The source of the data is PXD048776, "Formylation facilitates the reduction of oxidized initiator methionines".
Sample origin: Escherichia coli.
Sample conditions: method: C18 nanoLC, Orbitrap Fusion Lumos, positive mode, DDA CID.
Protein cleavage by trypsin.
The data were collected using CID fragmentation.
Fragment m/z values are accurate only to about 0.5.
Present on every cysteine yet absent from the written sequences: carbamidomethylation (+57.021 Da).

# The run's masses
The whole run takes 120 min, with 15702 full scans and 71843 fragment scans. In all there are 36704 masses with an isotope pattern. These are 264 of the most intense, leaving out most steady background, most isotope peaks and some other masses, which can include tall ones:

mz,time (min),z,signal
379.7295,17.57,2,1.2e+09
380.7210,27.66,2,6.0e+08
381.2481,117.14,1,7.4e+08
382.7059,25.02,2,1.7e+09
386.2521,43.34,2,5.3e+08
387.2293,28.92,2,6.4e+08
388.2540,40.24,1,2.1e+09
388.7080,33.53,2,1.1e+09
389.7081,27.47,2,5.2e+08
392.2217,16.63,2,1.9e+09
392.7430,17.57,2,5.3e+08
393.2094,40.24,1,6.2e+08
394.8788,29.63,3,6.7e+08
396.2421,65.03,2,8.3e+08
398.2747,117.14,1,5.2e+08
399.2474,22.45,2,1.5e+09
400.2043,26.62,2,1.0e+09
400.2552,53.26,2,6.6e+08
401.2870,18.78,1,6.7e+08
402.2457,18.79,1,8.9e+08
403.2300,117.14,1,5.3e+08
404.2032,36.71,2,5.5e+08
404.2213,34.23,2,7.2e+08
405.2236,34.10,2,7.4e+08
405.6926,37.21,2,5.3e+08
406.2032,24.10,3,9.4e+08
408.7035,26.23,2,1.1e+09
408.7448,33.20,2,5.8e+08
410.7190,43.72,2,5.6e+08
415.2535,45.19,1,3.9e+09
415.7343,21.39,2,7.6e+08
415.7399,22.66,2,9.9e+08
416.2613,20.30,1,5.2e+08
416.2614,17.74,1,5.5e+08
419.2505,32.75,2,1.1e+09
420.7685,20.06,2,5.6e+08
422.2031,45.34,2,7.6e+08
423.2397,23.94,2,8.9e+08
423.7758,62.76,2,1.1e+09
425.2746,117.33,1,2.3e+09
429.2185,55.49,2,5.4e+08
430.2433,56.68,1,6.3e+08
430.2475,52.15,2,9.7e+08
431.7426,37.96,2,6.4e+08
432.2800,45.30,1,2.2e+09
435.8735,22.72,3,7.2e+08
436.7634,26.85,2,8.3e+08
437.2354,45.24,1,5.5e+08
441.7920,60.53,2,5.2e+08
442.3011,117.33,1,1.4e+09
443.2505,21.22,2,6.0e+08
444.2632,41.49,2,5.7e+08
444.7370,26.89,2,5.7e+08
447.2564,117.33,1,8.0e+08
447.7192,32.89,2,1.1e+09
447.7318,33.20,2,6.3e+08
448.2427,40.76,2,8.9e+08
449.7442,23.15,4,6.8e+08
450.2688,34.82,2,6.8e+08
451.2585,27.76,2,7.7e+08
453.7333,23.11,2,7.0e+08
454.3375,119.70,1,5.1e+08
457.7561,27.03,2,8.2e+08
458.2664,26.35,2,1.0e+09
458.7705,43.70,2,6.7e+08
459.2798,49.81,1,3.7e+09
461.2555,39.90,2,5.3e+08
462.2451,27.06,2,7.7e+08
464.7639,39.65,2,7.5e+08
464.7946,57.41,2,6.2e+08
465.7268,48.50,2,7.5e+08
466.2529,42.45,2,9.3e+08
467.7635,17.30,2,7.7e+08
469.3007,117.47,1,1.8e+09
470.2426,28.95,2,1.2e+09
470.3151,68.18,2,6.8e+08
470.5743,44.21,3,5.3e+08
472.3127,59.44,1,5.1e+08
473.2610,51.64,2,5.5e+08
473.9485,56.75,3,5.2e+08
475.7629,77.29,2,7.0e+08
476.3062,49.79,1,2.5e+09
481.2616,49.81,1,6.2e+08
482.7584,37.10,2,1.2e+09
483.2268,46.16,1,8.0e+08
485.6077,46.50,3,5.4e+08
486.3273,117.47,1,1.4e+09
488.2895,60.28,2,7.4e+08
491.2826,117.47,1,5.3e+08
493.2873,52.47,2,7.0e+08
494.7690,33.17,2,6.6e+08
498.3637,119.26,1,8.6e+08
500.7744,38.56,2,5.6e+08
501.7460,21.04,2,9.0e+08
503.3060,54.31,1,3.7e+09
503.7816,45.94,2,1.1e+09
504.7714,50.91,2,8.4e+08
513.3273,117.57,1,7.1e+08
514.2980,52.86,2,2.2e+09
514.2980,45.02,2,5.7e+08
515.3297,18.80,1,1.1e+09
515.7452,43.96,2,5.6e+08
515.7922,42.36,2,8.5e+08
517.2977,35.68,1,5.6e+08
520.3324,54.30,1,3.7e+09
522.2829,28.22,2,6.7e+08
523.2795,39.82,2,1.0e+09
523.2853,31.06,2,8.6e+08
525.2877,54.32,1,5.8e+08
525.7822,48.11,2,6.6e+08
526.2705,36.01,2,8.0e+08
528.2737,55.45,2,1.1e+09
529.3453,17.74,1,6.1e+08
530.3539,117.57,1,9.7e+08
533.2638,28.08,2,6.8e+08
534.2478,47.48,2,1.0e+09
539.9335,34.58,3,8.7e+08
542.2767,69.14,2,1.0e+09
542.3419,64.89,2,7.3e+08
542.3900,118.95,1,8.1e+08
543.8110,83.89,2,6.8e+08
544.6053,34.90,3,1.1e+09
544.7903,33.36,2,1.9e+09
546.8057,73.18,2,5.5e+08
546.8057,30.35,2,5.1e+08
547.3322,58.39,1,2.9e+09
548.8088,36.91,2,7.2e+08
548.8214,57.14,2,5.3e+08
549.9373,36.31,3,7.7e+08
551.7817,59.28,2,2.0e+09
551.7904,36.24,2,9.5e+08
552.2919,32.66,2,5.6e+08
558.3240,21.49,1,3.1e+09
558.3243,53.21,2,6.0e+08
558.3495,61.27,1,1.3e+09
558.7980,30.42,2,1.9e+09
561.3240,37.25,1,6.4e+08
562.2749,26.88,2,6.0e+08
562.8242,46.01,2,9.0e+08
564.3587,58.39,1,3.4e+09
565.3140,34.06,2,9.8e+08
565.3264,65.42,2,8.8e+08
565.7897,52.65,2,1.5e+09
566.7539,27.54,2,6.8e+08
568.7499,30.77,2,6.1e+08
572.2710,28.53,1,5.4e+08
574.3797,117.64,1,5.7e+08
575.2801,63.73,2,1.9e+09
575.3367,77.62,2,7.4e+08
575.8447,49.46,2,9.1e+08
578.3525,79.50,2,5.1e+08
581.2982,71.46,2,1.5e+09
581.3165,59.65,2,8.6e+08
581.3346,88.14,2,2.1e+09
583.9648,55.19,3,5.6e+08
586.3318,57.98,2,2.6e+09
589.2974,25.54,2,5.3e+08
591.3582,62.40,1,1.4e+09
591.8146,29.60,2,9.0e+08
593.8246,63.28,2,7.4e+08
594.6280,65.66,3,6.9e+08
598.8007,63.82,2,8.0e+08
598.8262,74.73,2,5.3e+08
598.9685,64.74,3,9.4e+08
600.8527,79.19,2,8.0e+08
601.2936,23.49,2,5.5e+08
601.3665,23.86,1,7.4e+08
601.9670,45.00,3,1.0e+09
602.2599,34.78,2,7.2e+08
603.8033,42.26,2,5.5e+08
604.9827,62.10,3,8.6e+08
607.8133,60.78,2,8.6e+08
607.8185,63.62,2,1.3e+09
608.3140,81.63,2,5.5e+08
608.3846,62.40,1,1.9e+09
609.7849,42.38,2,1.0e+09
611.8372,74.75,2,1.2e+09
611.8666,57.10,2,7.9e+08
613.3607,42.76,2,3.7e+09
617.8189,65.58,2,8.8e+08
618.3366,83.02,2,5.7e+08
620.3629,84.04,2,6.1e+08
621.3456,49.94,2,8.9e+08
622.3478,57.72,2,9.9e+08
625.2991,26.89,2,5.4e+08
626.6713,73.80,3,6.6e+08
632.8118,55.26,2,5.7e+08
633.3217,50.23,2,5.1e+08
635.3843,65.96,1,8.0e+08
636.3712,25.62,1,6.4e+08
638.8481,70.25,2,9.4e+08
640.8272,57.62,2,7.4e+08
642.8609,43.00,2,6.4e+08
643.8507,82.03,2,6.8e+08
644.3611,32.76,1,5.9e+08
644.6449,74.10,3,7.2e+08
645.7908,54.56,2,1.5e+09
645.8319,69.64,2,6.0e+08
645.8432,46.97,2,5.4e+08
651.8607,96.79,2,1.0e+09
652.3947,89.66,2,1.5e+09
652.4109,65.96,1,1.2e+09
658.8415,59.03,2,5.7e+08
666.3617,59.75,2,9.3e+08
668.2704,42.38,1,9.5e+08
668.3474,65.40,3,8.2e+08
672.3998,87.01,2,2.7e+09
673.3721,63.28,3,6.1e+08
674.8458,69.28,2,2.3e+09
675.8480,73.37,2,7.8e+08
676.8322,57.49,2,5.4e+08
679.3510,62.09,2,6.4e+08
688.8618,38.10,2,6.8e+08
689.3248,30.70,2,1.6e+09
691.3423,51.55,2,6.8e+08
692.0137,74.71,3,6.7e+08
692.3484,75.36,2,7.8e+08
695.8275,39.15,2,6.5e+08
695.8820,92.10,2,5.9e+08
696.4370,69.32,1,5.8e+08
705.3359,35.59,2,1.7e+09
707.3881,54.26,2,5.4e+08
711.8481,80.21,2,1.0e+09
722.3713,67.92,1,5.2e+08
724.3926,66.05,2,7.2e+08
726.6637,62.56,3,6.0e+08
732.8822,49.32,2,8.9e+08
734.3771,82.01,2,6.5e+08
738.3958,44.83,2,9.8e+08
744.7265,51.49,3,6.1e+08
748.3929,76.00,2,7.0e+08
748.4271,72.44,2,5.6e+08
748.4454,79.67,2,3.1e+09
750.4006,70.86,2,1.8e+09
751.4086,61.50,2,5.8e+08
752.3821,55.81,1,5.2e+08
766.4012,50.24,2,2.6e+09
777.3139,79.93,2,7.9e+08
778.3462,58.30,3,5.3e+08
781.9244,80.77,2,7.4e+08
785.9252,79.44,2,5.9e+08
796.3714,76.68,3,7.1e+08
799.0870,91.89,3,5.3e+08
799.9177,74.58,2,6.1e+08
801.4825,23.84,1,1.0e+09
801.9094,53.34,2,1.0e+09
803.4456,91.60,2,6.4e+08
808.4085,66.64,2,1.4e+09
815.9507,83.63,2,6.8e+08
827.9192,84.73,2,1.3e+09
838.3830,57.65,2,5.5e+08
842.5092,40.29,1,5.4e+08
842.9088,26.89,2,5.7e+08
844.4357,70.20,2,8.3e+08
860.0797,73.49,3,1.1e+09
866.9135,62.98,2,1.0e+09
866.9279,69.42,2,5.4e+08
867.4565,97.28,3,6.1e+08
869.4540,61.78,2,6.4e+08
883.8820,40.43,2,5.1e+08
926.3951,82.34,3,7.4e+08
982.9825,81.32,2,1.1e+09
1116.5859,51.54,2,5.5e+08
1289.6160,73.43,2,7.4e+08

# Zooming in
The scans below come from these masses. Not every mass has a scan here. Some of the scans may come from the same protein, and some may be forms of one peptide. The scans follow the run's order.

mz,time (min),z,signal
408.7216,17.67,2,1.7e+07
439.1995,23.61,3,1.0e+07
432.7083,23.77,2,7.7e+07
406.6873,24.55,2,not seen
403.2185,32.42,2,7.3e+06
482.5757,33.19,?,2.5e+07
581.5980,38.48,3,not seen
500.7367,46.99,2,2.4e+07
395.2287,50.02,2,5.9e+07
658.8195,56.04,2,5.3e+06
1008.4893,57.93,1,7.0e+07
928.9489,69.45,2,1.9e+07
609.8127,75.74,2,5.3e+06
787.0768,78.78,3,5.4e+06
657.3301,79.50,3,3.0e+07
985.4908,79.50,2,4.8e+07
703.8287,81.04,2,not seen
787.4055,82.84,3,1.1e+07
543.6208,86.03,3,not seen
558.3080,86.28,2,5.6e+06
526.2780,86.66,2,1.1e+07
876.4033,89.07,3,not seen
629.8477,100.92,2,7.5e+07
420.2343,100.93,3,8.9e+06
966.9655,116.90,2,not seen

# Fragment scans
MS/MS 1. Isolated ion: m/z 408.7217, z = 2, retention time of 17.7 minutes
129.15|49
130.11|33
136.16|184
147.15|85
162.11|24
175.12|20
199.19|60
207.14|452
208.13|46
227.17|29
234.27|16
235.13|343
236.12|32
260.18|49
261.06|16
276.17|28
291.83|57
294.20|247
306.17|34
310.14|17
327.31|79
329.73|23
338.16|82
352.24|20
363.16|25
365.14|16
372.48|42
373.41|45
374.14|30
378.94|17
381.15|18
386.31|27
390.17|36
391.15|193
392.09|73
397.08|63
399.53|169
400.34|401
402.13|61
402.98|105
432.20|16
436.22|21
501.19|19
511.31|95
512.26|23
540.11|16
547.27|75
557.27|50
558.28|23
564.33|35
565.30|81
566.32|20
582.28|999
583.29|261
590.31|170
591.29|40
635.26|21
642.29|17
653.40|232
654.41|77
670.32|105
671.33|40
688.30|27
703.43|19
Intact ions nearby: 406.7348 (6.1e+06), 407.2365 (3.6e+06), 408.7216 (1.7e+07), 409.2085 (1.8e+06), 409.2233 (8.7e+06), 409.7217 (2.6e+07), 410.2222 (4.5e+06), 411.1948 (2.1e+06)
Call: YAANHLK [almost certain]
Labelled peaks: {"y1-H2O": 129.15, "y1": 147.15, "a2": 207.14, "b2": 235.13, "y2": 260.18, "b3": 306.17, "precursor-H2O²⁺": 399.53, "b4-H2O": 402.13, "y4": 511.31, "y4 isotope": 512.26, "b5": 557.27, "b5 isotope": 558.28, "y5-H2O": 564.33, "y5-NH3": 565.30, "y5-NH3 isotope": 566.32, "y5": 582.28, "y5 isotope": 583.29, "y6": 653.40, "y6 isotope": 654.41, "b6": 670.32, "b6 isotope": 671.33}

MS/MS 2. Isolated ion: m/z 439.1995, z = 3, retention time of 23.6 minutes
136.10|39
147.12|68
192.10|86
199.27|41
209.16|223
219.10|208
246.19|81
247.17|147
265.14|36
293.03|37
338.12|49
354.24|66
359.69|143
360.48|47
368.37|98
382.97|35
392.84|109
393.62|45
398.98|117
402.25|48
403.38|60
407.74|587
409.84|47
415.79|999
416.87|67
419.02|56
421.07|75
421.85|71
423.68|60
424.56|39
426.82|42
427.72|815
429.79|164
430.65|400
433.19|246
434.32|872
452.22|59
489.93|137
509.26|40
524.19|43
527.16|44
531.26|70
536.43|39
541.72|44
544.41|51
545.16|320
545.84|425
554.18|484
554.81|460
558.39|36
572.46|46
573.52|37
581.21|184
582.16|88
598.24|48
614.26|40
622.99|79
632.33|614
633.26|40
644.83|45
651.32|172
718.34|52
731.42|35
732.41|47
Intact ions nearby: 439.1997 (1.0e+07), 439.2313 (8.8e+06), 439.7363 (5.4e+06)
Call: AHEFLHEM[Dioxidation]NR [highly likely]
Labelled peaks: {"b2": 209.16, "b6³⁺": 246.19, "b3": 338.12, "y5²⁺": 359.69, "b6²⁺": 368.37, "y9³⁺": 415.79, "y3-H2O": 434.32, "y3": 452.22, "y7²⁺": 489.93, "y8²⁺": 554.18, "y4": 581.21, "y4 isotope": 582.16, "b5": 598.24, "y5": 718.34}

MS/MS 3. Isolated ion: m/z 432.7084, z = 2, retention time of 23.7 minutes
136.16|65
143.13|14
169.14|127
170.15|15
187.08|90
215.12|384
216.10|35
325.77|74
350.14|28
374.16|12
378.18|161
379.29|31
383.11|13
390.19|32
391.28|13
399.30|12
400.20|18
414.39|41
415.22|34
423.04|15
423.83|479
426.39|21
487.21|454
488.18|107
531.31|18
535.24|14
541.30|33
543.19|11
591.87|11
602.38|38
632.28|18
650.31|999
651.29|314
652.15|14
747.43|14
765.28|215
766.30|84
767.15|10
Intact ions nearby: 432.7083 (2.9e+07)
Call: VDYPGGEK [almost certain]
Labelled peaks: {"imm. Y": 136.16, "a2": 187.08, "b2": 215.12, "y6²⁺": 325.77, "a3": 350.14, "b3": 378.18, "b3 isotope": 379.29, "y4": 390.19, "precursor-H2O²⁺": 423.83, "y5": 487.21, "y5 isotope": 488.18, "y6": 650.31, "y6 isotope": 651.29, "y7": 765.28, "y7 isotope": 766.30}

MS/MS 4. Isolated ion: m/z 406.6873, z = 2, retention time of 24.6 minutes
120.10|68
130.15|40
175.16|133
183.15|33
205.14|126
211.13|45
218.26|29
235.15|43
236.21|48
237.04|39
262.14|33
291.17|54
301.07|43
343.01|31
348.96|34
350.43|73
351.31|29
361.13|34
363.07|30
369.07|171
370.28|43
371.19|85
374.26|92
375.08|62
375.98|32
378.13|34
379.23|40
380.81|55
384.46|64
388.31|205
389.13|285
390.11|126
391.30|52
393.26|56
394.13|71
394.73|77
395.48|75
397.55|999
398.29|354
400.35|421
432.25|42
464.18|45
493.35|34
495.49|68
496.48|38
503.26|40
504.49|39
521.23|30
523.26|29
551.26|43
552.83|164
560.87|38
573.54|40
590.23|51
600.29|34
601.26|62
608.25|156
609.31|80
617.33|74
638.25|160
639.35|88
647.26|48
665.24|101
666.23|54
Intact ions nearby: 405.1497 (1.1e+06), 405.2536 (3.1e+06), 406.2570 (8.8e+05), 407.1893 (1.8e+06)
Call: FGGSAW[Dioxidation]R [highly likely]
Labelled peaks: {"y1": 175.16, "b2": 205.14, "b3": 262.14, "y2": 393.26, "precursor-H2O²⁺": 397.55, "y3": 464.18, "y4": 551.26, "y5-H2O": 590.23, "y5": 608.25, "y5 isotope": 609.31, "b6": 638.25, "b6 isotope": 639.35, "y6-H2O": 647.26, "y6": 665.24, "y6 isotope": 666.23}

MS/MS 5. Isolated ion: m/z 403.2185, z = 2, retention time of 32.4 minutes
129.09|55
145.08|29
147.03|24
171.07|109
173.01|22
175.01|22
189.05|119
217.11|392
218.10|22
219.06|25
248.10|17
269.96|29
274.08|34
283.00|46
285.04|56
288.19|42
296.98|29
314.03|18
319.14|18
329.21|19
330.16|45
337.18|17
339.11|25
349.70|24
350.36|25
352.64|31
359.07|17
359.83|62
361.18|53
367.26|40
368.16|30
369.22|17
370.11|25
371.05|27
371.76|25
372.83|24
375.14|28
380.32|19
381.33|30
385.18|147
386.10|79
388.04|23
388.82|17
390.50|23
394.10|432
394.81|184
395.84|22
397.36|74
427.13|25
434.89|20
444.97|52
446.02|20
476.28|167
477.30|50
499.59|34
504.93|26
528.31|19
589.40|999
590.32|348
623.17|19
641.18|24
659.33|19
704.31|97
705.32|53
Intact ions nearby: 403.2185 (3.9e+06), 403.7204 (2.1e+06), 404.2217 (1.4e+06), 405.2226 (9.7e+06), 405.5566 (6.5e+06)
Call: TDIDLTK [almost certain]
Labelled peaks: {"y1-H2O": 129.09, "y1": 147.03, "a2": 189.05, "b2": 217.11, "b3": 330.16, "y3": 361.18, "precursor-H2O²⁺": 394.10, "b4-H2O": 427.13, "y4": 476.28, "y4 isotope": 477.30, "y5": 589.40, "y5 isotope": 590.32, "b6": 659.33, "y6": 704.31, "y6 isotope": 705.32}

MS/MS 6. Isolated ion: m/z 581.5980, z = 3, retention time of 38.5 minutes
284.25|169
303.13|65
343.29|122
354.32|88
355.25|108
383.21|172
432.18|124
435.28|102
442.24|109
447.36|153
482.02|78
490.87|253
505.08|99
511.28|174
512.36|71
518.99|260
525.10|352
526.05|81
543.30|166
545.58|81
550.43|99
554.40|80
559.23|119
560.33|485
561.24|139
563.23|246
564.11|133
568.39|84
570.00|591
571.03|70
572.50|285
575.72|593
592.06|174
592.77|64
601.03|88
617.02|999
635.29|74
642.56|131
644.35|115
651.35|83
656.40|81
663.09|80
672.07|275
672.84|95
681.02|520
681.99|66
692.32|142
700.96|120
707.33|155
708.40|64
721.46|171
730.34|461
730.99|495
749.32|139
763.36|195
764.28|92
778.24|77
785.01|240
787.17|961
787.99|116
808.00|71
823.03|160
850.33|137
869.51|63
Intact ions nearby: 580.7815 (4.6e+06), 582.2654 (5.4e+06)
Call: KFSEEAASWM[Oxidation]QEQR [almost certain]
Labelled peaks: {"y2": 303.13, "y5²⁺": 354.32, "y3": 432.18, "y6²⁺": 447.36, "y7²⁺": 490.87, "b9²⁺": 518.99, "y4-NH3": 543.30, "y4": 560.33, "y4 isotope": 561.24, "precursor-H2O³⁺": 575.72, "b11²⁺": 656.40, "b6": 692.32, "y5": 707.33, "y5 isotope": 708.40, "b7": 763.36, "b7 isotope": 764.28, "b13²⁺": 785.01, "y13²⁺": 808.00, "b8": 850.33}

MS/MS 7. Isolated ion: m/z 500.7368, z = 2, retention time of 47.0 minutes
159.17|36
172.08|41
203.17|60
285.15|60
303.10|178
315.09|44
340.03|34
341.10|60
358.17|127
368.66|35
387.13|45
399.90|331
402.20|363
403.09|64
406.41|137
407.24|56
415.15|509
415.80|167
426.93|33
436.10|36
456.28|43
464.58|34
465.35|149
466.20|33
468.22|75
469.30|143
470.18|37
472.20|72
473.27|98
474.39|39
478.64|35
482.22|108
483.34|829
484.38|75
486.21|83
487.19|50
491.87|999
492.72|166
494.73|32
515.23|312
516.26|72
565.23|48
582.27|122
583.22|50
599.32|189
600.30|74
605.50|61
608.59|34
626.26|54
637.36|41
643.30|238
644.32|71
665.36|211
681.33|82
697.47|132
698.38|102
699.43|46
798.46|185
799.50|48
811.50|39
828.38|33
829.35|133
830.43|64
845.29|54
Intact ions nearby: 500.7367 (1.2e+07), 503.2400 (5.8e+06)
Call: GNWQLVM[Oxidation]H [almost certain]
Labelled peaks: {"imm. W": 159.17, "b2": 172.08, "y2-H2O": 285.15, "y2": 303.10, "b3-NH3": 341.10, "b3": 358.17, "y3": 402.20, "y3 isotope": 403.09, "y6²⁺": 415.15, "b4-H2O": 468.22, "y7²⁺": 472.20, "b4": 486.21, "precursor-H2O²⁺": 491.87, "y4": 515.23, "y4 isotope": 516.26, "b5-NH3": 582.27, "b5-NH3 isotope": 583.22, "b5": 599.32, "b5 isotope": 600.30, "y5-NH3": 626.26, "y5": 643.30, "y5 isotope": 644.32, "b6-NH3": 681.33, "b6": 698.38, "b6 isotope": 699.43, "b7-NH3": 828.38, "y6": 829.35, "y6 isotope": 830.43}

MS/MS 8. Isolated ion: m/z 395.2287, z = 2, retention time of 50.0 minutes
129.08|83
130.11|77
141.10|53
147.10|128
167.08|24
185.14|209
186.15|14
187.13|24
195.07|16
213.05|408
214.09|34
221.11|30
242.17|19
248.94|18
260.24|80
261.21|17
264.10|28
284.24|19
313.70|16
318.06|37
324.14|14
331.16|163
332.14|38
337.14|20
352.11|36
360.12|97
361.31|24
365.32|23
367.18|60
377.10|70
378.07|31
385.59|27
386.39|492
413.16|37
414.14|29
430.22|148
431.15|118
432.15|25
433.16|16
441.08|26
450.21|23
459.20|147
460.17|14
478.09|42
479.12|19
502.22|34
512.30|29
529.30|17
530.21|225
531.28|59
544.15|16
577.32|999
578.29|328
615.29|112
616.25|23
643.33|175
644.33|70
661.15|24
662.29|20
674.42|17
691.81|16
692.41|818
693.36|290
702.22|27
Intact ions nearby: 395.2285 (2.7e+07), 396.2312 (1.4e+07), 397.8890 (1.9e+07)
Call: PDFVALK [almost certain]
Labelled peaks: {"y1-H2O": 129.08, "y1": 147.10, "a2": 185.14, "b2": 213.05, "y2": 260.24, "y3": 331.16, "b3": 360.12, "b3 isotope": 361.31, "precursor-H2O²⁺": 386.39, "y4-NH3": 413.16, "y4": 430.22, "b4": 459.20, "b4 isotope": 460.17, "a5": 502.22, "b5-H2O": 512.30, "b5": 530.21, "b5 isotope": 531.28, "y5": 577.32, "y5 isotope": 578.29, "a6": 615.29, "b6": 643.33, "b6 isotope": 644.33, "y6": 692.41, "y6 isotope": 693.36}

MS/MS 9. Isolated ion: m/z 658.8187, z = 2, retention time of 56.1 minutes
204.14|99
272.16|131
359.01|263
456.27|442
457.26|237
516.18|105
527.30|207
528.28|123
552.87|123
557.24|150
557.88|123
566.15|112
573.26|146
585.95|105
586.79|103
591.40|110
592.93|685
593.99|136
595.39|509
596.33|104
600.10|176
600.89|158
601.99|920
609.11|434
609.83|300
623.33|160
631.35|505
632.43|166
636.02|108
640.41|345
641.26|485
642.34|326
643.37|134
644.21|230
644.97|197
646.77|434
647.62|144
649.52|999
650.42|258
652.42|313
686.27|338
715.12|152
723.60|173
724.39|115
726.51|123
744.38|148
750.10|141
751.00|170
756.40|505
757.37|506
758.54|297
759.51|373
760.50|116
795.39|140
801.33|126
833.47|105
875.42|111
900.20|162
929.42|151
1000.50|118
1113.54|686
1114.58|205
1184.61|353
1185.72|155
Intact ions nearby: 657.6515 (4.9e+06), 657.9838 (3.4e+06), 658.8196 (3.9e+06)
Call: ISDEQLDQAIAN [almost certain]
Labelled peaks: {"y2": 204.14, "y5": 516.18, "b5": 573.26, "y6": 631.35, "y6 isotope": 632.43, "precursor-H2O²⁺": 649.52, "b6": 686.27, "y7": 744.38, "b7": 801.33, "b8": 929.42, "b9": 1000.50, "b10": 1113.54, "b10 isotope": 1114.58, "b11": 1184.61, "b11 isotope": 1185.72}

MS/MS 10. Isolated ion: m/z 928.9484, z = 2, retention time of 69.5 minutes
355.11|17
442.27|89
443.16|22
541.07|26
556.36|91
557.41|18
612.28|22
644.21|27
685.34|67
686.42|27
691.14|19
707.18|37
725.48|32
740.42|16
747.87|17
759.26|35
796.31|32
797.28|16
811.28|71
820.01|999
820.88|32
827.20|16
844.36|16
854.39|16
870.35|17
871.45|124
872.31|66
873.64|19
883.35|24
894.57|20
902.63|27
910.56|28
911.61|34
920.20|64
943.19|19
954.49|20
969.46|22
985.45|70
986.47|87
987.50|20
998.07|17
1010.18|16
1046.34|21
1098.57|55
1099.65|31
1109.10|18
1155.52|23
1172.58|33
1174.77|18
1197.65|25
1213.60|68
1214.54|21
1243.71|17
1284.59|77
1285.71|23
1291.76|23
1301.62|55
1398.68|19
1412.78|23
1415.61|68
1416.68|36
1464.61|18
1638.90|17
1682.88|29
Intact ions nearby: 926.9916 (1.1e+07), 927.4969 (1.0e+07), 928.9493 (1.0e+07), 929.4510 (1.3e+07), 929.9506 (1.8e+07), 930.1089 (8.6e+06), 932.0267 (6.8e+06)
Call: FAPEQADLNWENPAVR [almost certain]
Labelled peaks: {"y4": 442.27, "y4 isotope": 443.16, "y5": 556.36, "y5 isotope": 557.41, "b6": 644.21, "y6": 685.34, "y6 isotope": 686.42, "b7": 759.26, "y14²⁺": 820.01, "y7": 871.45, "b9-NH3": 969.46, "y8": 985.45, "b9": 986.47, "b9 isotope": 987.50, "y9": 1098.57, "y9 isotope": 1099.65, "b10-NH3": 1155.52, "b10": 1172.58, "y10": 1213.60, "y10 isotope": 1214.54, "b11": 1301.62, "y12": 1412.78, "b12": 1415.61, "b12 isotope": 1416.68, "b15": 1682.88}

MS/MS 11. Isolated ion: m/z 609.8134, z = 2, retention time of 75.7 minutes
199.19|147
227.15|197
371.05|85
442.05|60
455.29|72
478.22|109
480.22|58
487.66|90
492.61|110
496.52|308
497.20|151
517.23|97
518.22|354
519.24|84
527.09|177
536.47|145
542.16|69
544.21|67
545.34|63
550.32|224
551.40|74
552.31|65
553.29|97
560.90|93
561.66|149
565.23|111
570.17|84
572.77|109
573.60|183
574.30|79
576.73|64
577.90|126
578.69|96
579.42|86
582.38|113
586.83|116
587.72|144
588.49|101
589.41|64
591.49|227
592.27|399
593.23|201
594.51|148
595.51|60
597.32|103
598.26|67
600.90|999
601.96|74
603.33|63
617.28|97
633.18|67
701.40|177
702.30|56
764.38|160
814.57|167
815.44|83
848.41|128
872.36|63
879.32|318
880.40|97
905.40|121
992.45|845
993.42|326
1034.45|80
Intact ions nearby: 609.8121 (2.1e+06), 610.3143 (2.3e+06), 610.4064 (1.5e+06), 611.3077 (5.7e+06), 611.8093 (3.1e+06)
Call: IILDM[Oxidation]VFNHT [almost certain]
Labelled peaks: {"a2": 199.19, "b2": 227.15, "y3": 371.05, "b4": 455.29, "y8²⁺": 496.52, "y4": 518.22, "y4 isotope": 519.24, "y9-H2O²⁺": 544.21, "b9²⁺": 550.32, "y9²⁺": 553.29, "a5": 574.30, "precursor-H2O²⁺": 600.90, "y5": 617.28, "b6": 701.40, "b6 isotope": 702.30, "y6": 764.38, "b7": 848.41, "y7": 879.32, "y7 isotope": 880.40, "y8": 992.45, "y8 isotope": 993.42}

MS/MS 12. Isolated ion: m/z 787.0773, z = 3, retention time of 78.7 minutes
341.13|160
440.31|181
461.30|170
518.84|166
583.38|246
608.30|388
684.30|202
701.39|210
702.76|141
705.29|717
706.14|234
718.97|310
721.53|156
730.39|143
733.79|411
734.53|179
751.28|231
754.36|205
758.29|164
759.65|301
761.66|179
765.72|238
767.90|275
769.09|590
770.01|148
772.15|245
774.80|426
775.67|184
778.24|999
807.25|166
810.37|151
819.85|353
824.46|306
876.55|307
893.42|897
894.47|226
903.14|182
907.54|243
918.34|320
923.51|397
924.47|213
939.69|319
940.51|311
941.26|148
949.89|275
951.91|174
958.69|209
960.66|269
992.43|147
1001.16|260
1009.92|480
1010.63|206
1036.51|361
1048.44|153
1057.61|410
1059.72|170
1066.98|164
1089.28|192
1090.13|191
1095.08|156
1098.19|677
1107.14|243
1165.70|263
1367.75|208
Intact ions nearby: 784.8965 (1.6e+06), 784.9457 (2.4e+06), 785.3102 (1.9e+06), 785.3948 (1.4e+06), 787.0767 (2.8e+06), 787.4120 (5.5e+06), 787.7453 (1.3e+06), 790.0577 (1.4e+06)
Call: VAAVVNNGVVLESDVDGLM[Oxidation]QSVK [almost certain]
Labelled peaks: {"b4": 341.13, "b5": 440.31, "y4": 461.30, "b11²⁺": 518.84, "b12²⁺": 583.38, "y5": 608.30, "b14²⁺": 684.30, "y13²⁺": 718.97, "y6": 721.53, "b15²⁺": 733.79, "y7": 778.24, "b17²⁺": 819.85, "b9": 824.46, "b18²⁺": 876.55, "y8": 893.42, "y8 isotope": 894.47, "b10": 923.51, "b10 isotope": 924.47, "b19²⁺": 949.89, "y18²⁺": 960.66, "y9": 992.43, "y19-H2O²⁺": 1001.16, "y19²⁺": 1009.92, "b11": 1036.51, "b21²⁺": 1057.61, "y20²⁺": 1059.72, "y21²⁺": 1095.08, "b22-H2O²⁺": 1098.19, "b22²⁺": 1107.14, "b12": 1165.70, "b14": 1367.75}

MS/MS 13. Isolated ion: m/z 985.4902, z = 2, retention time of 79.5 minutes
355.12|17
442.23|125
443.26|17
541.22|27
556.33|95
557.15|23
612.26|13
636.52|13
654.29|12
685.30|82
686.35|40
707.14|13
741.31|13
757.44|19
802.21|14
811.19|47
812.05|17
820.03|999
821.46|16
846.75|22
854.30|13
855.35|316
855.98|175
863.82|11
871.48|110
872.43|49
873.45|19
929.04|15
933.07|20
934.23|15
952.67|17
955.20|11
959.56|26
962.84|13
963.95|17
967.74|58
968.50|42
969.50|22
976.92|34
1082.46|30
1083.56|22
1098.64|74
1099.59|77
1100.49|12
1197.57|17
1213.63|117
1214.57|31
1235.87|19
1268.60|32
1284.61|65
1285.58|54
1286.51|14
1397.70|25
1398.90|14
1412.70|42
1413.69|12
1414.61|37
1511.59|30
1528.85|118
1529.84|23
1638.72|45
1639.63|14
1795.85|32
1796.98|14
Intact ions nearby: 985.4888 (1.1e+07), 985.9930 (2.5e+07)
Against scan 10, the neutral mass is about 113.08 Da heavier. Shared peaks include that scan's y4, y5, y6, y7, y9, y10, y12 and y14²⁺. Shifted by that mass: that scan's b7 to 872.43 (b8 here), b9 to 1099.59 (b10 here), b10 to 1285.58 (b11 here), b11 to 1414.61 (b12 here), b12 to 1528.85 (b13 here).
Call: LFAPEQADLNWENPAVR [almost certain]
Labelled peaks: {"y4": 442.23, "y4 isotope": 443.26, "y5": 556.33, "y5 isotope": 557.15, "y6": 685.30, "b6": 686.35, "y14²⁺": 820.03, "y15²⁺ or b8-NH3": 855.35, "y7": 871.48, "b8": 872.43, "b8 isotope": 873.45, "b10-NH3": 1082.46, "b10-NH3 isotope": 1083.56, "y9": 1098.64, "b10": 1099.59, "b10 isotope": 1100.49, "y10": 1213.63, "y10 isotope": 1214.57, "b11-NH3": 1268.60, "y11": 1284.61, "b11": 1285.58, "b11 isotope": 1286.51, "b12-NH3": 1397.70, "b12-NH3 isotope": 1398.90, "y12": 1412.70, "y12 isotope": 1413.69, "b12": 1414.61, "b13-NH3": 1511.59, "b13": 1528.85, "b13 isotope": 1529.84, "y14": 1638.72, "y14 isotope": 1639.63, "b16": 1795.85, "b16 isotope": 1796.98}

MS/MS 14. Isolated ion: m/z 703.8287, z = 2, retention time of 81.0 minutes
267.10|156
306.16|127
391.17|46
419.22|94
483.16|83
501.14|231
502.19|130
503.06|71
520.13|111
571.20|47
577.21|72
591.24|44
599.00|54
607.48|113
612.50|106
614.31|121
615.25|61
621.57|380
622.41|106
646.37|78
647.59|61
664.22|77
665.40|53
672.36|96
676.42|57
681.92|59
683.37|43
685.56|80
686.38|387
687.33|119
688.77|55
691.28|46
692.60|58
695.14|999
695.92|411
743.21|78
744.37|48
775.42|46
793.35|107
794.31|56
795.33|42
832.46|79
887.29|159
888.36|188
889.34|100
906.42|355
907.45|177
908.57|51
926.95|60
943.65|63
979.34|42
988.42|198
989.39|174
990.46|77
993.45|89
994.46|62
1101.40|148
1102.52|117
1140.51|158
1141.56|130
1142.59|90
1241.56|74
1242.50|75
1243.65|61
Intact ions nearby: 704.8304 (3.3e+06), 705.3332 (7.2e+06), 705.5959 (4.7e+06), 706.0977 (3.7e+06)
Call: YAALTGSELSM[Oxidation]TF [almost certain]
Labelled peaks: {"y2": 267.10, "b3": 306.16, "a4": 391.17, "b4": 419.22, "y4-H2O": 483.16, "y4": 501.14, "b5": 520.13, "b6": 577.21, "y5": 614.31, "y5 isotope": 615.25, "b7-H2O": 646.37, "b7": 664.22, "precursor-H2O²⁺": 695.14, "y6": 743.21, "y6 isotope": 744.37, "b8-H2O": 775.42, "b8": 793.35, "b8 isotope": 794.31, "y8": 887.29, "b9-H2O": 888.36, "b9-H2O isotope": 889.34, "b9": 906.42, "b9 isotope": 907.45, "y9": 988.42, "b10": 993.45, "b10 isotope": 994.46, "y10": 1101.40, "y10 isotope": 1102.52, "b11": 1140.51, "b11 isotope": 1141.56, "b12": 1241.56}

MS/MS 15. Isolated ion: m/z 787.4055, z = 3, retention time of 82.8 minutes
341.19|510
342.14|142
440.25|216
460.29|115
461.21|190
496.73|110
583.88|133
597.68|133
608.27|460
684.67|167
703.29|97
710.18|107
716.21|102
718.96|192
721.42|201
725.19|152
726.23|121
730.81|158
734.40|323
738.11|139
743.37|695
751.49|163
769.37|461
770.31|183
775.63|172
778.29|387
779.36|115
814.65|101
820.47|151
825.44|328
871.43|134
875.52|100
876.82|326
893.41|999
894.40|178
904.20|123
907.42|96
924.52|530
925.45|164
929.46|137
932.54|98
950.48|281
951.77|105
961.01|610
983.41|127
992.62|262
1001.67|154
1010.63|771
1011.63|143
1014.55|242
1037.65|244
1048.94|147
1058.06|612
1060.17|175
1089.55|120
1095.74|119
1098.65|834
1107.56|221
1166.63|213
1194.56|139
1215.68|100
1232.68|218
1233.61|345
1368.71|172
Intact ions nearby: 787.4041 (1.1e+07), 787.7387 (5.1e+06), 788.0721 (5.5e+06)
Compared with scan 12, the neutral mass is about 0.98 Da heavier. The peaks in common include scan 12's y5, y6, y7, y8, y9, y13²⁺, y18²⁺ and y20²⁺.
Call: VAAVVNN[Deamidated]GVVLESDVDGLM[Oxidation]QSVK [highly likely]; or VAAVVN[Deamidated]NGVVLESDVDGLM[Oxidation]QSVK [less likely]
Too few site-determining ions to place the modification firmly.
Labelled peaks for the first candidate: {"b4": 341.19, "b5": 440.25, "y4": 461.21, "y9²⁺": 496.73, "b12²⁺": 583.88, "y11²⁺": 597.68, "y5": 608.27, "y13²⁺": 718.96, "y6": 721.42, "b15²⁺": 734.40, "y7": 778.29, "y7 isotope": 779.36, "b17²⁺": 820.47, "b9": 825.44, "b18²⁺": 876.82, "y8": 893.41, "y8 isotope": 894.40, "y17²⁺": 904.20, "b10": 924.52, "b10 isotope": 925.45, "b19²⁺": 950.48, "y18²⁺": 961.01, "y9": 992.62, "y19-H2O²⁺": 1001.67, "y19²⁺": 1010.63, "b20²⁺": 1014.55, "b11": 1037.65, "b21²⁺": 1058.06, "y20²⁺": 1060.17, "y10-H2O": 1089.55, "y21²⁺": 1095.74, "b22-H2O²⁺": 1098.65, "y10": 1107.56, "b12": 1166.63, "y11": 1194.56, "b14": 1368.71}

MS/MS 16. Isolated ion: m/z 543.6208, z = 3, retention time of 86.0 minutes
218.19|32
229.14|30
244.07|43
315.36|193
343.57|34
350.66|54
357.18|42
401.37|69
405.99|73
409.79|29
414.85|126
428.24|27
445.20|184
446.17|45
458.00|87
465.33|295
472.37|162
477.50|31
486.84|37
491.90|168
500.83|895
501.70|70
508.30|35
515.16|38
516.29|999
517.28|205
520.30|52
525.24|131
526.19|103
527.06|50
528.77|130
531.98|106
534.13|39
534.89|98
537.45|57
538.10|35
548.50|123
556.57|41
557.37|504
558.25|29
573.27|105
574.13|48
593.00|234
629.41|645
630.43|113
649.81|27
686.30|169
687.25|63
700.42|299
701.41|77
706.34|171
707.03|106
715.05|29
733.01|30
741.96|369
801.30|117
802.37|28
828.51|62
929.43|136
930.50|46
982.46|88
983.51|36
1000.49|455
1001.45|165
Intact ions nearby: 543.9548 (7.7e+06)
Against scan 9, this peptide measures about 312.22 Da heavier. Recurring here: that scan's b5, b6, b7, b8 and b9. Moved by the same mass: that scan's y2 to 516.29 (y5 here), y5 to 828.51 (y8 here).
Call: ISDEQLDQAIANIAK [almost certain]
Labelled peaks: {"y2": 218.19, "y6²⁺": 315.36, "y7²⁺": 350.66, "b7²⁺": 401.37, "y8²⁺": 414.85, "b4 or y4": 445.20, "b8²⁺": 465.33, "y9²⁺": 472.37, "b9-H2O²⁺": 491.90, "b9²⁺": 500.83, "y5": 516.29, "y5 isotope": 517.28, "y10²⁺": 528.77, "b10-H2O²⁺": 548.50, "b10²⁺": 557.37, "b5": 573.27, "b5 isotope": 574.13, "y11²⁺ or b11²⁺": 593.00, "y6": 629.41, "y6 isotope": 630.43, "b12²⁺": 649.81, "b6": 686.30, "b6 isotope": 687.25, "y7": 700.42, "y7 isotope": 701.41, "y13²⁺": 715.05, "b14²⁺": 741.96, "b7": 801.30, "b7 isotope": 802.37, "y8": 828.51, "b8": 929.43, "b8 isotope": 930.50, "b9-H2O": 982.46, "b9-H2O isotope": 983.51, "b9": 1000.49, "b9 isotope": 1001.45}

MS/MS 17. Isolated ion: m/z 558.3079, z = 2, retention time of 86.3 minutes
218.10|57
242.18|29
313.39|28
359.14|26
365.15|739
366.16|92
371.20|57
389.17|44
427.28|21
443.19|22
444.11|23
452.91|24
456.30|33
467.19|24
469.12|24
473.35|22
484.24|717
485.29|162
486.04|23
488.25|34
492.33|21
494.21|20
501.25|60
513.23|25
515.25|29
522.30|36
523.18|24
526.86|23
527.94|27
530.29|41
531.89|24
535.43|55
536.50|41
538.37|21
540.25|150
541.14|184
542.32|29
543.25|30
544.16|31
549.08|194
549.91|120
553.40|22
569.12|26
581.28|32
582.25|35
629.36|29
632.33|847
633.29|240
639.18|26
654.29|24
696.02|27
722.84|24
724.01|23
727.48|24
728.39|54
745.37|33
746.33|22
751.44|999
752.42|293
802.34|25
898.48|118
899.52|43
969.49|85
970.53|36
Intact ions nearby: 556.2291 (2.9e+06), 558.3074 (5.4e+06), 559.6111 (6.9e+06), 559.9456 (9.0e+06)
Call: IQELPGIFAQ [almost certain]
Labelled peaks: {"y2": 218.10, "b2": 242.18, "y3": 365.15, "y3 isotope": 366.16, "b3": 371.20, "a4": 456.30, "b4-NH3": 467.19, "b4": 484.24, "b4 isotope": 485.29, "precursor-H2O²⁺": 549.08, "b5": 581.28, "y6": 632.33, "y6 isotope": 633.29, "y7-NH3": 728.39, "y7": 745.37, "b7": 751.44, "b7 isotope": 752.42, "b8": 898.48, "b8 isotope": 899.52, "b9": 969.49, "b9 isotope": 970.53}

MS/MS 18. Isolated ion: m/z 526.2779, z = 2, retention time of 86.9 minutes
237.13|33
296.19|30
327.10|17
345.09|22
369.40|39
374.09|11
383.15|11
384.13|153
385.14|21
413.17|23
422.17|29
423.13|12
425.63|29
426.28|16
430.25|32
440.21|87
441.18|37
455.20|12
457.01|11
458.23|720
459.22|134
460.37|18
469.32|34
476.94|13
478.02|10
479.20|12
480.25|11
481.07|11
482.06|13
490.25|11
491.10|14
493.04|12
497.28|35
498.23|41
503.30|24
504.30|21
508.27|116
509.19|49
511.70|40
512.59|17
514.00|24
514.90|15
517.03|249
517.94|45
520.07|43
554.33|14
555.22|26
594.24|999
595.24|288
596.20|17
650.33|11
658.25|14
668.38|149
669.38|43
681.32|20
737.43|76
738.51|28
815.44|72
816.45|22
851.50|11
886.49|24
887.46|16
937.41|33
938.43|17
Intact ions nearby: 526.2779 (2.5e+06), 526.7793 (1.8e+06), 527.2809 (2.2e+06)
Call: ISSGLPIFAM[Oxidation] [almost certain]
Labelled peaks: {"y2": 237.13, "b4": 345.09, "y3": 384.13, "y3 isotope": 385.14, "a5": 430.25, "b5-H2O": 440.21, "b5": 458.23, "b5 isotope": 459.22, "y4": 497.28, "precursor-H2O²⁺": 517.03, "b6": 555.22, "y5": 594.24, "y5 isotope": 595.24, "b7": 668.38, "b7 isotope": 669.38, "b8": 815.44, "b8 isotope": 816.45, "b9": 886.49, "b9 isotope": 887.46}

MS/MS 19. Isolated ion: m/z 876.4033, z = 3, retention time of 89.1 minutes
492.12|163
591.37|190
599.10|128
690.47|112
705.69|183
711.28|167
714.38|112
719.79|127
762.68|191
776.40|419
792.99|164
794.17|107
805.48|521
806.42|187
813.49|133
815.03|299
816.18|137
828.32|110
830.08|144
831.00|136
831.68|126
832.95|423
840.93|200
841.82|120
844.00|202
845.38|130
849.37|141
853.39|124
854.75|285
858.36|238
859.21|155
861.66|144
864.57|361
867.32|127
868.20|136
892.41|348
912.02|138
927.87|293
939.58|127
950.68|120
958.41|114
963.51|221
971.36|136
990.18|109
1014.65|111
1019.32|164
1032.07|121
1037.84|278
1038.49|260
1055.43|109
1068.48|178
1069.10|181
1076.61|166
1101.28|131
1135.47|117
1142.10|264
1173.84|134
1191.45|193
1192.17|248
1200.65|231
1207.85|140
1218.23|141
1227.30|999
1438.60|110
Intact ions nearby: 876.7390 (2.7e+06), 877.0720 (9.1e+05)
Call: AEAVCSQDAM[Dioxidation]DDIILASDVVM[Oxidation]VAR [less likely]
Labelled peaks: {"y4": 492.12, "y5": 591.37, "y6": 690.47, "b13²⁺": 719.79, "b14²⁺": 776.40, "y7": 805.48, "y7 isotope": 806.42, "b15²⁺": 832.95, "y8": 892.41, "b17²⁺": 912.02, "y9": 963.51, "b20²⁺": 1068.48, "y10": 1076.61, "b21²⁺": 1142.10, "b23-H2O²⁺": 1218.23, "b23²⁺": 1227.30, "b13": 1438.60}

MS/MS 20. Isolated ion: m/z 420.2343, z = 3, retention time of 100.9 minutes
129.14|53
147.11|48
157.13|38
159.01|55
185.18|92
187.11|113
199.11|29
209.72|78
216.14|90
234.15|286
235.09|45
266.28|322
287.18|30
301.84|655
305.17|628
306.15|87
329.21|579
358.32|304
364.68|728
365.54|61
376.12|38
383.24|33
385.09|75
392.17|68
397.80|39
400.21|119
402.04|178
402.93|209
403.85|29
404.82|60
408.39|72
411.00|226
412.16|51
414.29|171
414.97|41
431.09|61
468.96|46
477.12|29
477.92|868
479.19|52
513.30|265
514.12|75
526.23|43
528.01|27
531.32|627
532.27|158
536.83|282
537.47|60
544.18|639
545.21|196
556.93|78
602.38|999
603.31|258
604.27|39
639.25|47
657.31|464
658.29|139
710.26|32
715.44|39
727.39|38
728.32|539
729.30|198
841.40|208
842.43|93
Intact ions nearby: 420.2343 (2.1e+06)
Call: DADELLAILASK [almost certain]
Labelled peaks: {"y1-H2O": 129.14, "y1": 147.11, "a2": 159.01, "b2": 187.11, "y2-H2O or b4²⁺": 216.14, "y2": 234.15, "y5²⁺": 266.28, "y3-H2O": 287.18, "y6²⁺": 301.84, "y3": 305.17, "b6²⁺": 329.21, "y7²⁺": 358.32, "b7²⁺": 364.68, "y4-H2O": 400.21, "precursor-H2O³⁺": 414.29, "b4": 431.09, "b9²⁺": 477.92, "y9²⁺": 479.19, "b10²⁺ or y5-H2O": 513.30, "b5-H2O": 526.23, "y5": 531.32, "y5 isotope": 532.27, "y10²⁺": 536.83, "b5": 544.18, "b5 isotope": 545.21, "b11²⁺": 556.93, "y6": 602.38, "y6 isotope": 603.31, "b6-H2O": 639.25, "b6": 657.31, "b6 isotope": 658.29, "b7-H2O": 710.26, "y7": 715.44, "b7": 728.32, "b7 isotope": 729.30, "b8": 841.40, "b8 isotope": 842.43}

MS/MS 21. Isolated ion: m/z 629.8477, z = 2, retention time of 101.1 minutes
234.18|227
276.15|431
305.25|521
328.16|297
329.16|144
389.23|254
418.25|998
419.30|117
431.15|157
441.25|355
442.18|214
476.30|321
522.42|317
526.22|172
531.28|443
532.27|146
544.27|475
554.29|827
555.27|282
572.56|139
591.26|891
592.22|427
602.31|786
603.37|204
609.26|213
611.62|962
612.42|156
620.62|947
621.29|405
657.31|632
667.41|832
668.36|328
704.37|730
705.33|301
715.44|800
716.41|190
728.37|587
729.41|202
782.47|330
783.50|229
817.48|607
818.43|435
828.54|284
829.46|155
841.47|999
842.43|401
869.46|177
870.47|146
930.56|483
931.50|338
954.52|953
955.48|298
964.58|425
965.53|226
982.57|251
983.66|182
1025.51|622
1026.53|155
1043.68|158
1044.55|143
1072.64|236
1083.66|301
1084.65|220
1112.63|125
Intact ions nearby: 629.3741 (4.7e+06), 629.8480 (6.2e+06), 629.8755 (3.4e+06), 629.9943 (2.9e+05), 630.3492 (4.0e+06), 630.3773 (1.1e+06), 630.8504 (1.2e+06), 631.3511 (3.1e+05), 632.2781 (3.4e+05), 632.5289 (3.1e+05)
Same neutral mass as scan 20, at another charge and at about the same time. Shared peaks include that scan's b6, b7, b8, y2, y3, y5, y6 and y7.
Call: DADELLAILASK [almost certain]
Labelled peaks: {"y2": 234.18, "y3": 305.25, "y4": 418.25, "y4 isotope": 419.30, "b4": 431.15, "b5-H2O": 526.22, "y5": 531.28, "y5 isotope": 532.27, "b5": 544.27, "y11²⁺": 572.56, "y6": 602.31, "y6 isotope": 603.37, "precursor-H2O²⁺": 620.62, "b6": 657.31, "y7": 715.44, "y7 isotope": 716.41, "b7": 728.37, "b7 isotope": 729.41, "y8": 828.54, "y8 isotope": 829.46, "b8": 841.47, "b8 isotope": 842.43, "b9": 954.52, "b9 isotope": 955.48, "b10": 1025.51, "b10 isotope": 1026.53, "y10": 1072.64, "b11": 1112.63}

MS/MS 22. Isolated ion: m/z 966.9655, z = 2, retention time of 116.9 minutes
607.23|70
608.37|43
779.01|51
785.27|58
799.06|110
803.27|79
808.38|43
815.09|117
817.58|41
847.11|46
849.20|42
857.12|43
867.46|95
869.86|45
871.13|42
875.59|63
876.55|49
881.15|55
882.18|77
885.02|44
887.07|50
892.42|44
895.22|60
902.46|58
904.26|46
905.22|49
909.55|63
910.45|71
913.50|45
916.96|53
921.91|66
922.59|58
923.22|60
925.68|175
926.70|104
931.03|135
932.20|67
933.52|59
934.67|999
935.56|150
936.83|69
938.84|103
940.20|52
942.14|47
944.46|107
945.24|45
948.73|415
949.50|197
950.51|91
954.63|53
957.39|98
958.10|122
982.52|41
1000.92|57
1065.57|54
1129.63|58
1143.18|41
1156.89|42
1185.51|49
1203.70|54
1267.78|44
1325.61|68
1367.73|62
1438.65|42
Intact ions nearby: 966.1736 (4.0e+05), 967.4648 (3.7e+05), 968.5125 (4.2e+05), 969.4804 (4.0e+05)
Call: unassigned

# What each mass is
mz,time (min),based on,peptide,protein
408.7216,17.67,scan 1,YAANHLK,pykA
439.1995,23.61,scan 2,AHEFLHEM[Dioxidation]NR,treC
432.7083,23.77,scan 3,VDYPGGEK,treC
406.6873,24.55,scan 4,FGGSAW[Dioxidation]R,treC
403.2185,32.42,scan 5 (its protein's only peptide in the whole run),TDIDLTK,ratB (rests on one peptide)
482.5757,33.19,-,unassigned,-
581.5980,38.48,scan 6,KFSEEAASWM[Oxidation]QEQR,surA
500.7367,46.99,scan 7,GNWQLVM[Oxidation]H,treC
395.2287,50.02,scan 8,PDFVALK,treC
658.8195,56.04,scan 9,ISDEQLDQAIAN,surA
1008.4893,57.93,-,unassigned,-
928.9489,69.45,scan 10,FAPEQADLNWENPAVR,treC
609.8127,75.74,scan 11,IILDM[Oxidation]VFNHT,treC
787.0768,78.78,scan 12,VAAVVNNGVVLESDVDGLM[Oxidation]QSVK,surA
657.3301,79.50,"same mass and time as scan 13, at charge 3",LFAPEQADLNWENPAVR,treC
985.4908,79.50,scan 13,LFAPEQADLNWENPAVR,treC
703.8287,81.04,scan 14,YAALTGSELSM[Oxidation]TF,treC
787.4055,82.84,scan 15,VAAVVNN[Deamidated]GVVLESDVDGLM[Oxidation]QSVK (site uncertain),surA
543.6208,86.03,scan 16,ISDEQLDQAIANIAK,surA
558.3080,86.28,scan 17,IQELPGIFAQ,surA
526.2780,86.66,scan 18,ISSGLPIFAM[Oxidation],pykA
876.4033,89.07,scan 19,AEAVCSQDAM[Dioxidation]DDIILASDVVM[Oxidation]VAR (only a guess),"pykA, if the peptide is right"
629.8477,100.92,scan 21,DADELLAILASK,treC
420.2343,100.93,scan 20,DADELLAILASK,treC
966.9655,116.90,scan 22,unassigned,-

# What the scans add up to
- Scans 1 and 18: 2 peptides of Pyruvate kinase II (pykA, P21599). These scans cover residues 371-377 and 398-407 of its 480 residues. Scan 19 may belong here too.
- Scans 2, 3, 4, 7, 8, 10, 11, 13, 14, 20 and 21: 10 peptides of Trehalose-6-phosphate hydrolase (treC, P28904). These scans cover residues 97-106, 145-151, 163-179, 229-238, 263-275, 282-289, 295-301, 397-408 and 519-526 of its 551 residues.
- Scans 6, 9, 12, 15, 16 and 17: 5 peptides of Chaperone SurA (surA, P0ABZ8). These scans cover residues 28-50, 91-105, 236-245 and 405-418 of its 428 residues.